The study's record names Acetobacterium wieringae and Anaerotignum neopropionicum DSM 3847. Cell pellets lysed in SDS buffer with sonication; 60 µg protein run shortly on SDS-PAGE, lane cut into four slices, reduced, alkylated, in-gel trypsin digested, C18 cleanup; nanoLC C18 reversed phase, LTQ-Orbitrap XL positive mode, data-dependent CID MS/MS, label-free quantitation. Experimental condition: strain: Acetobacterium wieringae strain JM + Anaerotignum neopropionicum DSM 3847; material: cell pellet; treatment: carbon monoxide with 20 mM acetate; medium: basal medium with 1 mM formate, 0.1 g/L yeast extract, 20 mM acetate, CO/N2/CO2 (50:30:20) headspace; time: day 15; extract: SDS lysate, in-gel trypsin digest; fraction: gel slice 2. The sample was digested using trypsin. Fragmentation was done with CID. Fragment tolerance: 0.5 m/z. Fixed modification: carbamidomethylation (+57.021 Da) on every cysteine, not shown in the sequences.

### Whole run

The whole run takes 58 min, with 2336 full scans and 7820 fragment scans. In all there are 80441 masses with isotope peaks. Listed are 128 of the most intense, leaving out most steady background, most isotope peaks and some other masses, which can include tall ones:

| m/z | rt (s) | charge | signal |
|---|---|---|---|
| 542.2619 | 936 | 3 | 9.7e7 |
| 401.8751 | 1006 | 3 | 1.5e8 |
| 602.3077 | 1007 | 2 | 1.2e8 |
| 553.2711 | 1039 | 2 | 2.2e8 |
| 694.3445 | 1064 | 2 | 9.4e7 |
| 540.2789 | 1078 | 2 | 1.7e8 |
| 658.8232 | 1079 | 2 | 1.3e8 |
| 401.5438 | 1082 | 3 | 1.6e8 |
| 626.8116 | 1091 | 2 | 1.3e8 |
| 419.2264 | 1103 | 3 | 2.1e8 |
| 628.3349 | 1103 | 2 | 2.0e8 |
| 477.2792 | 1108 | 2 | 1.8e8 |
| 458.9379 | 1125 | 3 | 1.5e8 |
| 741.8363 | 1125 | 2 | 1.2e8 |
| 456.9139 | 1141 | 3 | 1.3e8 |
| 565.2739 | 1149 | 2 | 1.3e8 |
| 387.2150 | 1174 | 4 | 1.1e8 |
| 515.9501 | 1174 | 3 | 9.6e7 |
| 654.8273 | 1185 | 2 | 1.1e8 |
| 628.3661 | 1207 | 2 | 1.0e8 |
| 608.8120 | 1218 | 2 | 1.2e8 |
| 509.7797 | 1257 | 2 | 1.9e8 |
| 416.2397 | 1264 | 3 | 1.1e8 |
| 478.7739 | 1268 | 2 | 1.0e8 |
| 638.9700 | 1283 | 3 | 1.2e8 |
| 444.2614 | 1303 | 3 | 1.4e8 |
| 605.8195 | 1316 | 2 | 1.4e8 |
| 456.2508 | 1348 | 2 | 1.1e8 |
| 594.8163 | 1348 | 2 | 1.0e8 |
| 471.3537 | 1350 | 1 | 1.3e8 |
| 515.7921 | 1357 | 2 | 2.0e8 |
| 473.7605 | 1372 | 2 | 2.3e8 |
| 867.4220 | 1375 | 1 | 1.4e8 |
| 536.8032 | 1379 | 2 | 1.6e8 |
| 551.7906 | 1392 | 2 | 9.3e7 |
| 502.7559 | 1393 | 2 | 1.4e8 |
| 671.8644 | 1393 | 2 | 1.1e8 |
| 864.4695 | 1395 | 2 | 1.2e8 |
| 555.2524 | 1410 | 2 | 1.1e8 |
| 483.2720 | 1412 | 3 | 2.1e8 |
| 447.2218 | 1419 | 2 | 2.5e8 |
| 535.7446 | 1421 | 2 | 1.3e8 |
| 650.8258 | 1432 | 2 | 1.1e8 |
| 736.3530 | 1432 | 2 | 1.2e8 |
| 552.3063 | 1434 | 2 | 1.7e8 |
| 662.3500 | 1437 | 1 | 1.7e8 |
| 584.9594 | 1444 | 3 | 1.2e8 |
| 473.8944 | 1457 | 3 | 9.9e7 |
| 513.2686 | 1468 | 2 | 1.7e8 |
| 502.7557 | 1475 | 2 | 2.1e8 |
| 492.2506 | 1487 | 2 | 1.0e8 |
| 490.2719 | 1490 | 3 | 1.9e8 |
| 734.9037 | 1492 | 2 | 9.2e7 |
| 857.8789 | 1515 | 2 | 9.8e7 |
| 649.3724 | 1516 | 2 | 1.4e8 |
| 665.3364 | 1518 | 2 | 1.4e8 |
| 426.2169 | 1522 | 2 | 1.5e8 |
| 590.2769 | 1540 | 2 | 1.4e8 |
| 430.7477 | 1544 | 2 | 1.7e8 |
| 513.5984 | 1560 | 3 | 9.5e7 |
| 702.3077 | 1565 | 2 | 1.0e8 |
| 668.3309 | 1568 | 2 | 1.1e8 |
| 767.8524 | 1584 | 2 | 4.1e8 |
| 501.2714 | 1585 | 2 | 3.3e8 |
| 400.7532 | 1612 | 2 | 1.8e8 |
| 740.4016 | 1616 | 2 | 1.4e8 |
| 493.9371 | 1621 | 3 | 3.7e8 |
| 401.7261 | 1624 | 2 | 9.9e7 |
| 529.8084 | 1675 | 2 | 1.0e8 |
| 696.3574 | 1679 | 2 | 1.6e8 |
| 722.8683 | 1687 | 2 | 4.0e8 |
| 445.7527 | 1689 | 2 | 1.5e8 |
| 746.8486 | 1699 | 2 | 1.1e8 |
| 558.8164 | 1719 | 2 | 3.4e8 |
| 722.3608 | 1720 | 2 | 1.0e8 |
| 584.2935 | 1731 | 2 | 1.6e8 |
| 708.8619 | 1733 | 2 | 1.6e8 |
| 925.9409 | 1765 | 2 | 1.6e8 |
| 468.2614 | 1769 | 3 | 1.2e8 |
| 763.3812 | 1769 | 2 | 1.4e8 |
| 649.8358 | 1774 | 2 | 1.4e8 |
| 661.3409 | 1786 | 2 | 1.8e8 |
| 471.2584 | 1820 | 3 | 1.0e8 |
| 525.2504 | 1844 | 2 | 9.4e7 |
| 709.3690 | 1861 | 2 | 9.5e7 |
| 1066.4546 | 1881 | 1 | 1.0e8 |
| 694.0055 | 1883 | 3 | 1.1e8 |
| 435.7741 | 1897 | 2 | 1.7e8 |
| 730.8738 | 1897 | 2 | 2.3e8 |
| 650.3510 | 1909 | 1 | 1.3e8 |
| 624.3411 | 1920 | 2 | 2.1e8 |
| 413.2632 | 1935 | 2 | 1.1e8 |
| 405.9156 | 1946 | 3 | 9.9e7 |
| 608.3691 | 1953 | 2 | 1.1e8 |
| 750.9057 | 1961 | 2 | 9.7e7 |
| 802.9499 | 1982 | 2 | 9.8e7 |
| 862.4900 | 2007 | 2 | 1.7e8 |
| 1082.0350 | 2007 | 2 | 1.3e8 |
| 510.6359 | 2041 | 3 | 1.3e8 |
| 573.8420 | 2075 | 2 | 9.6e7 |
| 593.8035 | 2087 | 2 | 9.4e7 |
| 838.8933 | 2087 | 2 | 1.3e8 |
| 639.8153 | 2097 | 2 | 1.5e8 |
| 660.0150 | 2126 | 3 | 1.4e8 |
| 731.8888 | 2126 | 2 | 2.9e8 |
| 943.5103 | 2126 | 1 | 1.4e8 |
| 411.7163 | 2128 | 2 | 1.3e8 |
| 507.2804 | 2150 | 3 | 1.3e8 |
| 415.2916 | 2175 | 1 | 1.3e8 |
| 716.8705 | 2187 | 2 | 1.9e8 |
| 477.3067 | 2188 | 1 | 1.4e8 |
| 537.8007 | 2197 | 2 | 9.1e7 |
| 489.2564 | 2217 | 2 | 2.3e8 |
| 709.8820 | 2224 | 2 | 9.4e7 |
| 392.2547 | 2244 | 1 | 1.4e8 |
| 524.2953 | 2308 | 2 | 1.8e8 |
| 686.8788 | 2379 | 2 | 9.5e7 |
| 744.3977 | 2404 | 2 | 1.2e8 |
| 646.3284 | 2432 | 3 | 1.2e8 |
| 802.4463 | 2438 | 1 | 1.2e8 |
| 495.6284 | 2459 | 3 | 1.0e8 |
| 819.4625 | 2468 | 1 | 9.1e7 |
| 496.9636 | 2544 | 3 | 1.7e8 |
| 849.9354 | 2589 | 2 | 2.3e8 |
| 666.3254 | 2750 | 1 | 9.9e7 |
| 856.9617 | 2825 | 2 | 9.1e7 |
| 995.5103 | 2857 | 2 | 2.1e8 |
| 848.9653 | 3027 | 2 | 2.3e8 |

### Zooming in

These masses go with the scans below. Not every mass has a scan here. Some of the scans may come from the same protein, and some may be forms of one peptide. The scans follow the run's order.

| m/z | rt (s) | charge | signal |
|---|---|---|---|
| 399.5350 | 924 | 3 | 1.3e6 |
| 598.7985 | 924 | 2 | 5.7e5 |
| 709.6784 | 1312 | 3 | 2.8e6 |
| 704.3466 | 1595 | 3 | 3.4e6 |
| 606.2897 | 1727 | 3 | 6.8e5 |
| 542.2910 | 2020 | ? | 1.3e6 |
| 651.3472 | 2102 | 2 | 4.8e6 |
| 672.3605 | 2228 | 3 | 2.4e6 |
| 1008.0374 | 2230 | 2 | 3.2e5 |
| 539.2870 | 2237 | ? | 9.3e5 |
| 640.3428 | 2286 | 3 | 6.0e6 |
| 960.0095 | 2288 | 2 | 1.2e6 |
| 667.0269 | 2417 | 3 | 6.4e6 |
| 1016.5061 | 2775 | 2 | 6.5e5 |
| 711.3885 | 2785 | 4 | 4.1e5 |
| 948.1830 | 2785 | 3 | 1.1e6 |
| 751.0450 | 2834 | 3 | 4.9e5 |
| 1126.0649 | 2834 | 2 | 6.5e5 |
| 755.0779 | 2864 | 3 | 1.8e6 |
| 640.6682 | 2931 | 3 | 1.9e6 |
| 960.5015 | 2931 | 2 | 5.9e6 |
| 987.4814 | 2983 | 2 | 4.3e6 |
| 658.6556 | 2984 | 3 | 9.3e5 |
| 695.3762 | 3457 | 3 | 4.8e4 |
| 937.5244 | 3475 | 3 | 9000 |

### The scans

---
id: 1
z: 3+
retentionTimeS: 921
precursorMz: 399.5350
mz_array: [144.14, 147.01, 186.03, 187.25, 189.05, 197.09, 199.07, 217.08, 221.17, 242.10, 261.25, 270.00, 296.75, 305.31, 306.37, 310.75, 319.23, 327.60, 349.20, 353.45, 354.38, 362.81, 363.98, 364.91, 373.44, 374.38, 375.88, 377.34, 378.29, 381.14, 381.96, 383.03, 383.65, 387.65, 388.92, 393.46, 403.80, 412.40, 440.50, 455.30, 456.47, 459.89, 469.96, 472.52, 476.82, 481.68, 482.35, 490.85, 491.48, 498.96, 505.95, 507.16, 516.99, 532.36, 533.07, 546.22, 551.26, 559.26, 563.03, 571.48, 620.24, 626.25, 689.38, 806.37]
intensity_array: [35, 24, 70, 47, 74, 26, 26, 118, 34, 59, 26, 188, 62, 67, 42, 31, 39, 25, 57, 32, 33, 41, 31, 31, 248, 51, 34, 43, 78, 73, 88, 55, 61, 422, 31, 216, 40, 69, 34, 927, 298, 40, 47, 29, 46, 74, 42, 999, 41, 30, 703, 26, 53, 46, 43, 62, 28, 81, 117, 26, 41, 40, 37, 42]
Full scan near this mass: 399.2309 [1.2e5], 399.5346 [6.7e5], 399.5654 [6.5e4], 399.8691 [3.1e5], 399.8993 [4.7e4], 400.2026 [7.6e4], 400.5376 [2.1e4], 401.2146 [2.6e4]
Proposed peptide: DTAPDSGLGHVK
How sure: 99%
From: 2,3-bisphosphoglycerate-independent phosphoglycerate mutase (gpmI, A0A5D0WPG1, Acetobacterium wieringae)
Interpreted peaks: a2 (189.05), b2 (217.08), b3-18 (270.00), precursor-18(3+) (393.46), y9(2+) (455.30), y10(2+) (490.85), a6 (559.26)

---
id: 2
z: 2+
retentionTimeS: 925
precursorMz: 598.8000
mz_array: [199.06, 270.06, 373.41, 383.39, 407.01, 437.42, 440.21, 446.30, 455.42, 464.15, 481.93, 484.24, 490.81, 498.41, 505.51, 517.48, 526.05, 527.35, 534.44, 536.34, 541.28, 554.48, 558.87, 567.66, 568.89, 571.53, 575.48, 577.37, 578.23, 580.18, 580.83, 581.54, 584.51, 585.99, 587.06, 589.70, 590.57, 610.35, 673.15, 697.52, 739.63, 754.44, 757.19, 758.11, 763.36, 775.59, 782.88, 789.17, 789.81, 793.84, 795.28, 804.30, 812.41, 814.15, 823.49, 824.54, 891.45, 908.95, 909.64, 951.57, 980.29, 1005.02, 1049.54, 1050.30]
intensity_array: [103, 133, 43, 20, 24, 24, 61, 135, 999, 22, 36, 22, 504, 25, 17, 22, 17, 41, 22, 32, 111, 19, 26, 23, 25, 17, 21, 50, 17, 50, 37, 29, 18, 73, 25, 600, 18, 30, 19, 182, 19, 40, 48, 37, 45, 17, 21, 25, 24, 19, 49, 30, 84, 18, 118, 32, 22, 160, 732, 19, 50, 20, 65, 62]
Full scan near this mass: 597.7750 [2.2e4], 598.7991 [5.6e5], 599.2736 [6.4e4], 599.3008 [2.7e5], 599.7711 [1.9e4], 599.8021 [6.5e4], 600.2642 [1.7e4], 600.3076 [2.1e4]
Proposed peptide: DTAPDSGLGHVK
How sure: 99%
From: 2,3-bisphosphoglycerate-independent phosphoglycerate mutase (gpmI, A0A5D0WPG1, Acetobacterium wieringae)
Interpreted peaks: b2-18 (199.06), b3-18 (270.06), y3 (383.39), y4 (440.21), y9-18(2+) (446.30), y9(2+) (455.42), y10(2+) (490.81), y5-17 (536.34), y11(2+) (541.28), precursor-18(2+) (589.70), y6 (610.35), y7 (697.52), b8 (757.19), y8-17 (795.28), y8 (812.41), y9-18 (891.45), y9 (909.64)

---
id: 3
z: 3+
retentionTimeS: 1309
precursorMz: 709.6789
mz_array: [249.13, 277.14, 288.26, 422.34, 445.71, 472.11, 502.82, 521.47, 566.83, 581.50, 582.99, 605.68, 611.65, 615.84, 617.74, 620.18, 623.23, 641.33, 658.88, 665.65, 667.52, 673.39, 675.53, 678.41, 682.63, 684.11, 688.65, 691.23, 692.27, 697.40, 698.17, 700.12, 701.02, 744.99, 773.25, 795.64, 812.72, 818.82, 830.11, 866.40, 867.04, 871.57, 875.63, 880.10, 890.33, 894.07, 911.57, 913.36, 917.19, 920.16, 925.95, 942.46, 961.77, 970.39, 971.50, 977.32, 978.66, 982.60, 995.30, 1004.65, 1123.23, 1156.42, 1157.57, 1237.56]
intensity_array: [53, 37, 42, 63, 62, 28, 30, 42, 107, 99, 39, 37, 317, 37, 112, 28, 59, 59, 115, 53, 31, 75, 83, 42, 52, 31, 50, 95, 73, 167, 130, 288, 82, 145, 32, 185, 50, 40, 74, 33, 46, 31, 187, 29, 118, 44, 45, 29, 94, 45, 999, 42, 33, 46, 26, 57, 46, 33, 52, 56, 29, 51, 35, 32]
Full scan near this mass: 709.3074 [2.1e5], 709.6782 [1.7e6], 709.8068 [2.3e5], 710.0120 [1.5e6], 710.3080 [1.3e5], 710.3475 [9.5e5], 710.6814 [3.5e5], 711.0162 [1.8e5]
Proposed peptide: YLTCTGDAIKNPQTM(+15.99)EIR
How sure: 99%
From: Ion-translocating oxidoreductase complex subunit C (rnfC_2, A0A1F2PI88, Acetobacterium wieringae)
Interpreted peaks: a2 (249.13), b2 (277.14), y2 (288.26), y9(2+) (566.83), y16-18(3+) (611.65), y16(3+) (617.74), y10(2+) (623.23), y11(2+) or b12-18(2+) (658.88), y13(2+) (744.99), y14(2+) (795.64), y15(2+) (875.63), y7 (890.33), y16-18(2+) (917.19), y16(2+) (925.95), y17(2+) (982.60), y8 (1004.65), b11 (1237.56)

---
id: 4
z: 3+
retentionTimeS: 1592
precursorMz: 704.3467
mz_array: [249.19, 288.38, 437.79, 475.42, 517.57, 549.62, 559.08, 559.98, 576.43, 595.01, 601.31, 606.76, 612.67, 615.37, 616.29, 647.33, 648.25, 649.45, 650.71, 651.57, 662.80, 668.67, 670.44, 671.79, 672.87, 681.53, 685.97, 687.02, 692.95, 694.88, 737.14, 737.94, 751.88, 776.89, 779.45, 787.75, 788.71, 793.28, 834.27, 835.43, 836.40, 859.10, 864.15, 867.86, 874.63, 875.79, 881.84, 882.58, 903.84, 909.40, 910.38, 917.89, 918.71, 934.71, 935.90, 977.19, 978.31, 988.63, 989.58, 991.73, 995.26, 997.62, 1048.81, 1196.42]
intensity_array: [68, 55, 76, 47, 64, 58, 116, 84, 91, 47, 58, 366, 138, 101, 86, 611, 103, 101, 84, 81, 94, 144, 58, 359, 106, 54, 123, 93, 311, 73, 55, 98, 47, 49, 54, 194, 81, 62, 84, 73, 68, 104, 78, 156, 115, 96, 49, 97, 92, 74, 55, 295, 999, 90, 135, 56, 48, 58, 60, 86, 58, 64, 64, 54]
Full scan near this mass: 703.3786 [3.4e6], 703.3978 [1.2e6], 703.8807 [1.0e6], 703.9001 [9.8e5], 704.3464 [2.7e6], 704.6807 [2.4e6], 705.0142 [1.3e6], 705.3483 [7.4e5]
Against scan 3, this peptide measures about 16.00 Da lighter. Recurring here: that scan's y2. Moved by the same mass, divided by the ion's charge: scan 3's y7 to 874.63, y8 to 988.63, y9(2+) to 559.08, y10(2+) to 615.37, y13(2+) to 737.14.
Proposed peptide: YLTCTGDAIKNPQTMEIR
How sure: 99%
From: Ion-translocating oxidoreductase complex subunit C (rnfC_2, A0A1F2PI88, Acetobacterium wieringae)
Interpreted peaks: a2 (249.19), y2 (288.38), y9(2+) (559.08), y10-18(2+) or y16-18(3+) (606.76), y16(3+) (612.67), y10(2+) (615.37), y13(2+) (737.14), y14(2+) (787.75), y15(2+) (867.86), y7 (874.63), b8 (882.58), b16-18(2+) (903.84), y16(2+) (917.89), y8 (988.63)

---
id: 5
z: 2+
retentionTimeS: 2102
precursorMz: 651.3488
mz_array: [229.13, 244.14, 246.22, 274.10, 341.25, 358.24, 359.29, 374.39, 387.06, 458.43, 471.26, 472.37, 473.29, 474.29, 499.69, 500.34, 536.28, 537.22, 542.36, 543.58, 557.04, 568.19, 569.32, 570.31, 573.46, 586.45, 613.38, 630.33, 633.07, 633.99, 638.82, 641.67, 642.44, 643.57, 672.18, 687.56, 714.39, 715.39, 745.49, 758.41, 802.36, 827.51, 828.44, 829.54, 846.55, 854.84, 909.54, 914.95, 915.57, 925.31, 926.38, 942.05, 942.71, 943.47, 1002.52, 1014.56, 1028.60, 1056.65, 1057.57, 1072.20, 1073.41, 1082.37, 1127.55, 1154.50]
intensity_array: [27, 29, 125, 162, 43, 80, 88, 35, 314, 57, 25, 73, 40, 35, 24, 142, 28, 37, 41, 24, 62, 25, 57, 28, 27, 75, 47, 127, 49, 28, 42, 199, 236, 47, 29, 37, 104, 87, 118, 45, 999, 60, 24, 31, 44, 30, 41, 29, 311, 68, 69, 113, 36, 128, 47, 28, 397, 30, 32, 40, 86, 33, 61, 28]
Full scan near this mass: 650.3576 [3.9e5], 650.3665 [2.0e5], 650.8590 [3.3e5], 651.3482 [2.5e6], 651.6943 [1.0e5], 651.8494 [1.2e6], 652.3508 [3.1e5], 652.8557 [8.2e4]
Proposed peptide: CILLGDGDVALR
How sure: 99%
From: 2,3-bisphosphoglycerate-independent phosphoglycerate mutase (gpmI, A0A5D0WPG1, Acetobacterium wieringae)
Interpreted peaks: a2 (246.22), b2 (274.10), y3-18 (341.25), y3 (359.29), b3 (387.06), a4 (472.37), b4 (500.34), y5 (573.46), y6-17 (613.38), y6 (630.33), precursor-18(2+) (642.44), y7 (745.49), y8 (802.36), y9 (915.57), b9 (943.47), b10 (1014.56), y10 (1028.60), b11 (1127.55)

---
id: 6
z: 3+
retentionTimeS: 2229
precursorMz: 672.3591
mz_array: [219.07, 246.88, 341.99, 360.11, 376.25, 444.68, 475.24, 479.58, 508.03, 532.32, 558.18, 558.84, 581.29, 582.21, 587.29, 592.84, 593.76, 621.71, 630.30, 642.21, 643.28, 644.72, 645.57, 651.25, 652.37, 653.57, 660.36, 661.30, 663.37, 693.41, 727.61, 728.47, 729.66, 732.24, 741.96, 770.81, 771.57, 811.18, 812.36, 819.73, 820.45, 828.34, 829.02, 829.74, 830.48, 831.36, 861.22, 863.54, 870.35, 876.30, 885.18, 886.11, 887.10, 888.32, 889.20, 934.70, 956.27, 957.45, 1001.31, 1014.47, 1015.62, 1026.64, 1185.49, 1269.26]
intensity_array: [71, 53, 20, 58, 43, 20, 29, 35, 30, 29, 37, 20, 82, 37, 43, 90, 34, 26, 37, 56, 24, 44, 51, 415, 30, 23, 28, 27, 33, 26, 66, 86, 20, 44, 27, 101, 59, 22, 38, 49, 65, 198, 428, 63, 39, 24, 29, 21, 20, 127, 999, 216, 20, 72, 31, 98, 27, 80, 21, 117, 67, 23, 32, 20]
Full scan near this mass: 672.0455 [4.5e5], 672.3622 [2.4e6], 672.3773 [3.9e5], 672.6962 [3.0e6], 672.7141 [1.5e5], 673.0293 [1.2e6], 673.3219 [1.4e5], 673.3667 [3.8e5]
Proposed peptide: M(+15.99)VLDSGIVGLGGATFPTHVK
How sure: 99%
From: Ion-translocating oxidoreductase complex subunit C (rnfC_2, A0A1F2PI88, Acetobacterium wieringae)
Interpreted peaks: a2 (219.07), b3 (360.11), b4 (475.24), y5 (581.29), y5 iso1 (582.21), y12(2+) (592.84), y13(2+) (642.21), y15(2+) (727.61), y6 (728.47), y6 iso1 (729.66), b7 (732.24), y16(2+) (770.81), y7-17 (812.36), y17(2+) (828.34), b9-18 (870.35), y18(2+) (885.18), b9 (888.32), b9 iso1 (889.20), y19(2+) (934.70), y9 (957.45), y10 (1014.47), y10 iso1 (1015.62)

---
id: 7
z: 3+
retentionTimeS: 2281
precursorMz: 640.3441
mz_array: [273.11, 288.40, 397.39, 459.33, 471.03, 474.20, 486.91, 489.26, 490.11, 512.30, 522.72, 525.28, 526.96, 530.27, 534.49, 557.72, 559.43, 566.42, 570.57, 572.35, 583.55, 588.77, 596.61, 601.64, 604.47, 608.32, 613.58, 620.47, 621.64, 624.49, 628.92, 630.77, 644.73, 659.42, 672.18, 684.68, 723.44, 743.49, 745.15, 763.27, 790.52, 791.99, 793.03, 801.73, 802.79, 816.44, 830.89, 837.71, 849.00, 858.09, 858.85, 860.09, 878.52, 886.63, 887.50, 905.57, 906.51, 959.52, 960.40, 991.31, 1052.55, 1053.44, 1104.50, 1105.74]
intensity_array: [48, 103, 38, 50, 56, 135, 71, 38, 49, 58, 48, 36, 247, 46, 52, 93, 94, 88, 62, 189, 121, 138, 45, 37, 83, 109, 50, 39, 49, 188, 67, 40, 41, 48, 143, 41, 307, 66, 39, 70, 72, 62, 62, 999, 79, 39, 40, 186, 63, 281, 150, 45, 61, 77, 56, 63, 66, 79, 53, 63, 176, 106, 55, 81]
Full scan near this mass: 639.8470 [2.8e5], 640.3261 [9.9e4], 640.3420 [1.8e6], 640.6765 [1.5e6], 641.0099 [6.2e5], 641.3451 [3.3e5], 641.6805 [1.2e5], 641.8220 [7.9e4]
Proposed peptide: GFIGVEDNKTDAIEALVK
How sure: 99%
From: Ion-translocating oxidoreductase complex subunit C (rnfC_2, A0A1F2PI88, Acetobacterium wieringae)
Interpreted peaks: b5 (474.20), y5 (559.43), y16(3+) (572.35), b11(2+) (588.77), b12(2+) (624.49), y13(2+) (723.44), y7 (743.49), y15(2+) (801.73), b16(2+) (837.71), y16(2+) (858.09), y9 (959.52)

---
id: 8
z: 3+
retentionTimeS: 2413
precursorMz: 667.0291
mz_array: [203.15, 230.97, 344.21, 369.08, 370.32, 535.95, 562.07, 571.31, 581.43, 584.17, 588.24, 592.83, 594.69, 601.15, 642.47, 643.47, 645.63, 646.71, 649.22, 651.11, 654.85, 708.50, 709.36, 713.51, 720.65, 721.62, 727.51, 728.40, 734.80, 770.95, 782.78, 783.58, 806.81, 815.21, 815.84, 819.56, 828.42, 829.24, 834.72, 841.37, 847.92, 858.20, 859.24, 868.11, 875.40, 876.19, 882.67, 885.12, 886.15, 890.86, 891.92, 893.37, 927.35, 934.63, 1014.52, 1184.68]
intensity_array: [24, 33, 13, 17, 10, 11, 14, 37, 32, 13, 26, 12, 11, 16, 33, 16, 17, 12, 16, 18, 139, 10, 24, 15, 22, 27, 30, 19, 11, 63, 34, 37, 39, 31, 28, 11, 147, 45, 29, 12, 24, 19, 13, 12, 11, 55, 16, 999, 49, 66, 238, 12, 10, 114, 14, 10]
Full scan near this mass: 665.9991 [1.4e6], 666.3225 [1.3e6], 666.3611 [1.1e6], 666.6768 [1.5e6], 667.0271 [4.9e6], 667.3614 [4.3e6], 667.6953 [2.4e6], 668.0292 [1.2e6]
Compared with scan 6, this peptide measures about 15.99 Da lighter. Recurring here: that scan's y5, y13(2+), y15(2+), y16(2+), y17(2+), y18(2+) and y19(2+).
Proposed peptide: MVLDSGIVGLGGATFPTHVK
How sure: 99%
From: Ion-translocating oxidoreductase complex subunit C (rnfC_2, A0A1F2PI88, Acetobacterium wieringae)
Interpreted peaks: a2 (203.15), b2 (230.97), y5 (581.43), y13(2+) (642.47), y15(2+) (727.51), y16(2+) (770.95), b8 (815.21), y17(2+) (828.42), y18(2+) (885.12), y19(2+) (934.63)

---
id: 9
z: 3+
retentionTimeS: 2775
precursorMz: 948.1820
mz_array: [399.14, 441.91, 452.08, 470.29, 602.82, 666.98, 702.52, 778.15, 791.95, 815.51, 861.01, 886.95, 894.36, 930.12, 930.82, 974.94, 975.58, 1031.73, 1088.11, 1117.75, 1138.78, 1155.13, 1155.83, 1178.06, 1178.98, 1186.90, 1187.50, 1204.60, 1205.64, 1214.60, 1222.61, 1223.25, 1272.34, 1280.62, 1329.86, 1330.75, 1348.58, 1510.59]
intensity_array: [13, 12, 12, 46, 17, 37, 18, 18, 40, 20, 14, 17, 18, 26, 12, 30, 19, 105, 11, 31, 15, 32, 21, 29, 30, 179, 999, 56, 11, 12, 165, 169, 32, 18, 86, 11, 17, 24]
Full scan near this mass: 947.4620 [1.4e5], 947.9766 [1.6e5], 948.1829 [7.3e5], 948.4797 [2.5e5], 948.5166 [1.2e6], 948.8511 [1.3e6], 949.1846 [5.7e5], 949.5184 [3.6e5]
Proposed peptide: LADVAPTLLDLM(+15.99)GLAKPAQM(+15.99)TGETLIK
How sure: 99%
From: 2,3-bisphosphoglycerate-independent phosphoglycerate mutase (gpmI, A0A5D0WPG1, Acetobacterium wieringae)
Interpreted peaks: b5 (470.29), y12(2+) (666.98), y22(3+) (791.95), y18(2+) (974.94), y19(2+) (1031.73), y22-18(2+) (1178.06), y22(2+) (1187.50), y11 (1204.60), y11 iso1 (1205.64), y23(2+) (1222.61), y24(2+) (1272.34), y25(2+) (1329.86), b15 (1510.59)

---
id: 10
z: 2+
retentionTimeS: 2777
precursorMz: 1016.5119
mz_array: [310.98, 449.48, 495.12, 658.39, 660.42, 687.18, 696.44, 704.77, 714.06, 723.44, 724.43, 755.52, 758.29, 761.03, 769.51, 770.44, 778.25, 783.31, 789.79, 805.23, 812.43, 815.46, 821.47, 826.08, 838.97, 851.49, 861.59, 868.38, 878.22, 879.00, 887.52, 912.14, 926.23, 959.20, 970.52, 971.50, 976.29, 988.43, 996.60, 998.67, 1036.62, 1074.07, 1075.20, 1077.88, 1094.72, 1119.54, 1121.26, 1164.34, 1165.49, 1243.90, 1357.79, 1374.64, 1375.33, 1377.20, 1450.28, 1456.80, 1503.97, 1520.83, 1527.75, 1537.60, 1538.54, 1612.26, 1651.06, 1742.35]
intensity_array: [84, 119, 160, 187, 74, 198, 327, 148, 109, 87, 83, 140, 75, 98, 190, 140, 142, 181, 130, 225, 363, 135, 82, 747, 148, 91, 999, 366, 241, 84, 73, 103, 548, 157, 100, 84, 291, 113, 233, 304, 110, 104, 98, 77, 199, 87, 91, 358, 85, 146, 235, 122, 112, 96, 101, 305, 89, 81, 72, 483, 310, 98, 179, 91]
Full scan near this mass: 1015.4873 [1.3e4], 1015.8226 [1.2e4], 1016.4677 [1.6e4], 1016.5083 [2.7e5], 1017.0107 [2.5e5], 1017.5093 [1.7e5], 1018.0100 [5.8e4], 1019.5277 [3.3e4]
Proposed peptide: CVGVCPIHLQPLYIAEY
How sure: 99%
From: Ion-translocating oxidoreductase complex subunit C (rnfC_2, A0A1F2PI88, Acetobacterium wieringae)
Interpreted peaks: y2 (310.98), y4 (495.12), y5 (658.39), a7 (758.29), b14(2+) (826.08), b15(2+) (861.59), y7 (868.38), b16(2+) (926.23), y8 (996.60), b9 (1036.62), b10 (1164.34), b10 iso1 (1165.49), b12-17 (1357.79), b12 (1374.64), y12 (1456.80), b13-17 (1520.83), b13 (1537.60), b13 iso1 (1538.54), b14 (1651.06)

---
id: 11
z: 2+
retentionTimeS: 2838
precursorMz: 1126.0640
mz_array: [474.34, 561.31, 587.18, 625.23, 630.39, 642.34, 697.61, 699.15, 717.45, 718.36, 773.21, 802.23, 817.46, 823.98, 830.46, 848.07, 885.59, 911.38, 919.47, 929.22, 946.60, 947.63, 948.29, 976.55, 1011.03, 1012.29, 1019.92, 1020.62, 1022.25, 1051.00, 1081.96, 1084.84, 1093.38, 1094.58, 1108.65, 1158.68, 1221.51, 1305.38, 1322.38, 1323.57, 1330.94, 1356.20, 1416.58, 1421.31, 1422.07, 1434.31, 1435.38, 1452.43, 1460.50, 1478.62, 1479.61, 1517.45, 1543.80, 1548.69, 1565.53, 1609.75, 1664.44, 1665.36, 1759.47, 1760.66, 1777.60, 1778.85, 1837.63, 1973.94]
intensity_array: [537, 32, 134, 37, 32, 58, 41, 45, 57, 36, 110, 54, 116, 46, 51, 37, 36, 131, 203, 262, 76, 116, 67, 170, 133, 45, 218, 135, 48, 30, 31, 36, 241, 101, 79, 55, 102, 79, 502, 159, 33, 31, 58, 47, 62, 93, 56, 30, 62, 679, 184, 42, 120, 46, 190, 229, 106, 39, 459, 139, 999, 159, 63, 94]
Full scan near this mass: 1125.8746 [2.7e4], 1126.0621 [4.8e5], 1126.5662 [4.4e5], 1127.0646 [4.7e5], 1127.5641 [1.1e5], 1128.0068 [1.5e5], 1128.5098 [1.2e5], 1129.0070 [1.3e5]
Proposed peptide: VISGGPMMGVTQFETEIPVMK
How sure: 99%
From: Ion-translocating oxidoreductase complex subunit C (rnfC_2, A0A1F2PI88, Acetobacterium wieringae)
Interpreted peaks: y4 (474.34), y5 (587.18), b7 (642.34), y6-17 (699.15), b8 (773.21), a9 (802.23), y7 (817.46), b9 (830.46), b10-18 (911.38), y16(2+) (919.47), b10 (929.22), y17(2+) (947.63), y18(2+) (976.55), y19-18(2+) (1011.03), b11-18 (1012.29), y19(2+) (1019.92), y9 (1093.38), y10 (1221.51), y11 (1322.38), y11 iso1 (1323.57), b14-18 (1416.58), b14 (1434.31), b14 iso1 (1435.38), y13-18 (1460.50), y13 (1478.62), y13 iso1 (1479.61), b15-18 (1517.45), y14 (1609.75), b16 (1664.44), b16 iso1 (1665.36), b17 (1777.60), y16 (1837.63), b19 (1973.94)

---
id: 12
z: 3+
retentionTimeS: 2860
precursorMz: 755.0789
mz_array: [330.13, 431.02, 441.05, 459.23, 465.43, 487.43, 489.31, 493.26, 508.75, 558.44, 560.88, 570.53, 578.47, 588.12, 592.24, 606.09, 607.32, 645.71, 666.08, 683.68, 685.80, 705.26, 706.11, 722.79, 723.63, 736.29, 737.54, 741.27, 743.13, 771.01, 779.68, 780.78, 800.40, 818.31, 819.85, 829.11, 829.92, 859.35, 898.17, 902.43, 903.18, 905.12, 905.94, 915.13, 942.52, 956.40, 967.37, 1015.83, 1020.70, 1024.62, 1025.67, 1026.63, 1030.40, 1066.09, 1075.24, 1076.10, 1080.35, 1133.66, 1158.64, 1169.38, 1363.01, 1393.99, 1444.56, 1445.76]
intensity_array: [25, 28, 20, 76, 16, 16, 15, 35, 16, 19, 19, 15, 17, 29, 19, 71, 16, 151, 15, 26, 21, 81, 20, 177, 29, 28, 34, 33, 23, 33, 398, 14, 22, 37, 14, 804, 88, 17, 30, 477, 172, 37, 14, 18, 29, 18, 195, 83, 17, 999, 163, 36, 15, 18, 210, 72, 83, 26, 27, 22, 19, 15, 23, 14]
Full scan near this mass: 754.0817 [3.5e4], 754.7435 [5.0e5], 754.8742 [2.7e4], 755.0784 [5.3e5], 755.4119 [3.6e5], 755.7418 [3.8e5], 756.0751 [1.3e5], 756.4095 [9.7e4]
Proposed peptide: ITDEFVLPTIIDTAEDKTIK picked at isotope +1
How sure: 99%
From: 2,3-bisphosphoglycerate-independent phosphoglycerate mutase (gpmI, A0A5D0WPG1, Acetobacterium wieringae)
Interpreted peaks: b3 (330.13), b4-18 (441.05), b4 (459.23), b5-18 (588.12), b5 (606.09), b6 (705.26), b6 iso1 (706.11), y13(2+) (722.79), y14(2+) (779.68), b7-18 (800.40), b7 (818.31), y15(2+) (829.11), y16(2+) (902.43), b17-18(2+) (942.52), y17(2+) (967.37), y18-18(2+) or y18-17(2+) (1015.83), y18(2+) (1024.62), y19(2+) (1075.24), y10 (1133.66), y13 (1444.56)

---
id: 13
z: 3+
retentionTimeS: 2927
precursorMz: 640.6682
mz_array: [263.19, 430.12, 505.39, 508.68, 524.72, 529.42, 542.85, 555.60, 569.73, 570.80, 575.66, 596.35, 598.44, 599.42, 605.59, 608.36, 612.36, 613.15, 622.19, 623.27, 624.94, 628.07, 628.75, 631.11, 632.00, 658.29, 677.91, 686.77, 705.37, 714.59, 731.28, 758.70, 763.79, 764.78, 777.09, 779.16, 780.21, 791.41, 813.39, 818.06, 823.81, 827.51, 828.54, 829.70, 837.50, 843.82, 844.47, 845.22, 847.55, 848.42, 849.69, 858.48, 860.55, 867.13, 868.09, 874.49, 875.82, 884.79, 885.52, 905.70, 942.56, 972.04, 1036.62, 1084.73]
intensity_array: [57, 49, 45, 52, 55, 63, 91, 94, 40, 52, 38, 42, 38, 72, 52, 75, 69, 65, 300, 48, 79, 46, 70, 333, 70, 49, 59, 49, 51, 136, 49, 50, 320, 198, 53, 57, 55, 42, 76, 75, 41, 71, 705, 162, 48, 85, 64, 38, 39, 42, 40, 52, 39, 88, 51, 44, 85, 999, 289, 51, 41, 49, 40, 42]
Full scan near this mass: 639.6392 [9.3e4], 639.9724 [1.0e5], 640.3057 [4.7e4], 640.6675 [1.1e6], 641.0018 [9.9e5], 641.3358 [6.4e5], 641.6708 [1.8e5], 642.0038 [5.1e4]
Proposed peptide: ITDEFVLPTIIDTAEDK
How sure: 90%
From: 2,3-bisphosphoglycerate-independent phosphoglycerate mutase (gpmI, A0A5D0WPG1, Acetobacterium wieringae)
Interpreted peaks: y10-18(2+) (542.85), y11(2+) (608.36), b11(2+) (622.19), b6 (705.37), y7 (791.41)

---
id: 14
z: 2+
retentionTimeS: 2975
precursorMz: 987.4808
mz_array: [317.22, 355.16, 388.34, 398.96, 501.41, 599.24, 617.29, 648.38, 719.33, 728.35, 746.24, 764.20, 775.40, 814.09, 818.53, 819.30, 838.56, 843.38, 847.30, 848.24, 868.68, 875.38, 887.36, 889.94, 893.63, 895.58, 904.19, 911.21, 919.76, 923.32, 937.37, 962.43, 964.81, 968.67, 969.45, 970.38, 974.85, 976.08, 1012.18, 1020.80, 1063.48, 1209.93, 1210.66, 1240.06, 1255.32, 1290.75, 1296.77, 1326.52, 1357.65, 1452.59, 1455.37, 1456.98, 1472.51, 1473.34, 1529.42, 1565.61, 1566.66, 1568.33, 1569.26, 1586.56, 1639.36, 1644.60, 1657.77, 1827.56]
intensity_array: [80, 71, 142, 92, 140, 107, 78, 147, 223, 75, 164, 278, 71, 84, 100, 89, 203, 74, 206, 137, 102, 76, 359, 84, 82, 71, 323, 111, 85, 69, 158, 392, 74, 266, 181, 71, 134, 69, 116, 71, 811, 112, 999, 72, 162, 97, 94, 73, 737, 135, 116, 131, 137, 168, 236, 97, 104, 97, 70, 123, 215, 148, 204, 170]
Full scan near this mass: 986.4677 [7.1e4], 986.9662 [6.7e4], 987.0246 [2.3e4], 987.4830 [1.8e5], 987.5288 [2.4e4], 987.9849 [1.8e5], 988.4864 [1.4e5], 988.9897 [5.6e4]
Proposed peptide: SIEDGDFFTNEAFLAGIK
How sure: 99%
From: 2,3-bisphosphoglycerate-independent phosphoglycerate mutase (gpmI, A0A5D0WPG1, Acetobacterium wieringae)
Interpreted peaks: y3 (317.22), y4 (388.34), y5 (501.41), b6-18 (599.24), b6 (617.29), y6 (648.38), y7 (719.33), b7-18 (746.24), b7 (764.20), y16(2+) (887.36), b8 (911.21), y9 (962.43), b9 (1012.18), y10 (1063.48), y11 (1210.66), b11 (1255.32), b12 (1326.52), y12 (1357.65), b13-18 (1455.37), y13 (1472.51), b13 (1473.34), y14 (1529.42), b14 (1586.56), y15 (1644.60), b15 (1657.77), b17 (1827.56)

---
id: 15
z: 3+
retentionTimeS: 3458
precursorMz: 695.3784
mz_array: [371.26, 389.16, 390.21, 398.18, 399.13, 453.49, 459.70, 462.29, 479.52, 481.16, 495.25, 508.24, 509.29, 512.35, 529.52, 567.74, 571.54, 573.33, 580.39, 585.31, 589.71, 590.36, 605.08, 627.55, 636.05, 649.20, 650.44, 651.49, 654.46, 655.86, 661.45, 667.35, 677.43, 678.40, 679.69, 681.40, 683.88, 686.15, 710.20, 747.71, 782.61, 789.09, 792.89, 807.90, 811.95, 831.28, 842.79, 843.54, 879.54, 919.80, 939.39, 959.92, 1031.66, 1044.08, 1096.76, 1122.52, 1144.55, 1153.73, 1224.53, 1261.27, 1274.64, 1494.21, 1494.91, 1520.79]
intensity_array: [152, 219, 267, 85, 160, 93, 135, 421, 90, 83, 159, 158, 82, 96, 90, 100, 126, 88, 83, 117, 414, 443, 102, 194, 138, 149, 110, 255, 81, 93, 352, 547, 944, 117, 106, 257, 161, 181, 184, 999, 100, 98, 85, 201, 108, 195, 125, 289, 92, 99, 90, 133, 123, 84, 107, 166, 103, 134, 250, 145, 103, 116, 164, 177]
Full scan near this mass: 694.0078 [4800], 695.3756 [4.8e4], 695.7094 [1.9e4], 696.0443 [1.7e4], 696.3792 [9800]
Proposed peptide: LADVAPTLLDLMGLAKPAQM(+15.99)
How sure: 90%
From: 2,3-bisphosphoglycerate-independent phosphoglycerate mutase (gpmI, A0A5D0WPG1, Acetobacterium wieringae)
Interpreted peaks: a4 (371.26), b4 (399.13), y4 (462.29), y5-17 (573.33), y5 (590.36), b12(2+) (627.55), b13(2+) (655.86), y6 (661.45), b15(2+) (747.71), y15(2+) (807.90), b16(2+) (811.95), y16(2+) (843.54), b11 (1122.52), b15 (1494.91)

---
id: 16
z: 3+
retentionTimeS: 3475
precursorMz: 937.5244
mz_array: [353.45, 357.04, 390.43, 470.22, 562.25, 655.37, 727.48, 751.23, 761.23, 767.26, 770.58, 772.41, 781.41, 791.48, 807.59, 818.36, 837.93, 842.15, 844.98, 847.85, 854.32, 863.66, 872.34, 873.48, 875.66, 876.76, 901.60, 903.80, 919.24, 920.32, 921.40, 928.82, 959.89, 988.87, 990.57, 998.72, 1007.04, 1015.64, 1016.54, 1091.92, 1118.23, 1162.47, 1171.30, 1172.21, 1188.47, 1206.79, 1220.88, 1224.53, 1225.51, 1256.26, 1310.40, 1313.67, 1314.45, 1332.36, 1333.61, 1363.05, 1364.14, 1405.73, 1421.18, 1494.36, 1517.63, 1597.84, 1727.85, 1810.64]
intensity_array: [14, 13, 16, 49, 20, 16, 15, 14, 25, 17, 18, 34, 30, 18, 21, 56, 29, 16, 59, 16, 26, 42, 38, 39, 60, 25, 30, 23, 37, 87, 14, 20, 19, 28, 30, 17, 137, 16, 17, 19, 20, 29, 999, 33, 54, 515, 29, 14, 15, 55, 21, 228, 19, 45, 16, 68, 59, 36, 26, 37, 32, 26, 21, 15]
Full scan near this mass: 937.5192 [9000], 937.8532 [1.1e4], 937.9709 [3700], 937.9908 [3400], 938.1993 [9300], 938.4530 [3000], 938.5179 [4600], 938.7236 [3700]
Against scan 9, this peptide measures about 31.97 Da lighter. Recurring here: scan 9's b5. Shifted by that mass, divided by the ion's charge: that scan's y22(2+) to 1171.30, y23(2+) to 1206.79, y24(2+) to 1256.26, y25(2+) to 1313.67.
Proposed peptide: LADVAPTLLDLMGLAKPAQMTGETLIK
How sure: 99%
From: 2,3-bisphosphoglycerate-independent phosphoglycerate mutase (gpmI, A0A5D0WPG1, Acetobacterium wieringae)
Interpreted peaks: b5 (470.22), y7 (761.23), b8 (781.41), y24(3+) (837.93), y16(2+) (844.98), y17(2+) (901.60), y19-17(2+) or y19-18(2+) (1007.04), y22(2+) (1171.30), y11 (1188.47), y23(2+) (1206.79), y24(2+) (1256.26), y25(2+) (1313.67), b14-18 (1405.73)

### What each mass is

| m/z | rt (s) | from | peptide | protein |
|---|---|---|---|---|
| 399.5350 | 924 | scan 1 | DTAPDSGLGHVK | gpmI |
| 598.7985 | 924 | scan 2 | DTAPDSGLGHVK | gpmI |
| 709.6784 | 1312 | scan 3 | YLTCTGDAIKNPQTM(+15.99)EIR | Ion-translocating oxidoreductase complex subunit C (A0A1F2PI88) |
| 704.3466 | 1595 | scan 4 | YLTCTGDAIKNPQTMEIR | Ion-translocating oxidoreductase complex subunit C (A0A1F2PI88) |
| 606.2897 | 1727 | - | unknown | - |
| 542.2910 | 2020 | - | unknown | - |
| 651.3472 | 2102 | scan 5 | CILLGDGDVALR | gpmI |
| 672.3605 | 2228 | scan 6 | M(+15.99)VLDSGIVGLGGATFPTHVK | Ion-translocating oxidoreductase complex subunit C (A0A1F2PI88) |
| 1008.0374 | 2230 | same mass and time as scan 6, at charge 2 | M(+15.99)VLDSGIVGLGGATFPTHVK | Ion-translocating oxidoreductase complex subunit C (A0A1F2PI88) |
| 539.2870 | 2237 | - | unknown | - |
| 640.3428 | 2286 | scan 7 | GFIGVEDNKTDAIEALVK | Ion-translocating oxidoreductase complex subunit C (A0A1F2PI88) |
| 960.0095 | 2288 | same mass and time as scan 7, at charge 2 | GFIGVEDNKTDAIEALVK | Ion-translocating oxidoreductase complex subunit C (A0A1F2PI88) |
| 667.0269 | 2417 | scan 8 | MVLDSGIVGLGGATFPTHVK | Ion-translocating oxidoreductase complex subunit C (A0A1F2PI88) |
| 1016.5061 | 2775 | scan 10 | CVGVCPIHLQPLYIAEY | Ion-translocating oxidoreductase complex subunit C (A0A1F2PI88) |
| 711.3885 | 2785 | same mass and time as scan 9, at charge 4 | LADVAPTLLDLM(+15.99)GLAKPAQM(+15.99)TGETLIK | gpmI |
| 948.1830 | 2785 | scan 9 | LADVAPTLLDLM(+15.99)GLAKPAQM(+15.99)TGETLIK | gpmI |
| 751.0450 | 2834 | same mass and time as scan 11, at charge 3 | VISGGPMMGVTQFETEIPVMK | Ion-translocating oxidoreductase complex subunit C (A0A1F2PI88) |
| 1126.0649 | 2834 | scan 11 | VISGGPMMGVTQFETEIPVMK | Ion-translocating oxidoreductase complex subunit C (A0A1F2PI88) |
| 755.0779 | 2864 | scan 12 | ITDEFVLPTIIDTAEDKTIK picked at isotope +1 | gpmI |
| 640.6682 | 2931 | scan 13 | ITDEFVLPTIIDTAEDK | gpmI |
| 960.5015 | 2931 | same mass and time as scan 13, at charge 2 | ITDEFVLPTIIDTAEDK | gpmI |
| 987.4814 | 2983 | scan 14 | SIEDGDFFTNEAFLAGIK | gpmI |
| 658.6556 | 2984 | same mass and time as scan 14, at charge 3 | SIEDGDFFTNEAFLAGIK | gpmI |
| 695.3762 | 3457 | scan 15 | LADVAPTLLDLMGLAKPAQM(+15.99) | gpmI |
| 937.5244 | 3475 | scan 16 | LADVAPTLLDLMGLAKPAQMTGETLIK | gpmI |

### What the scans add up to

- Scans 1, 2, 5, 9, 12, 13, 14, 15 and 16: 7 peptides of 2,3-bisphosphoglycerate-independent phosphoglycerate mutase (gpmI, A0A5D0WPG1, Acetobacterium wieringae). These scans cover residues 85-102, 154-165, 228-247, 467-478 and 483-509 of its 511 residues.
- Scans 3, 4, 6, 7, 8, 10 and 11: 5 peptides of Ion-translocating oxidoreductase complex subunit C (rnfC_2, A0A1F2PI88, Acetobacterium wieringae). These scans cover residues 130-149, 202-219, 289-306, 328-348 and 375-391 of its 443 residues.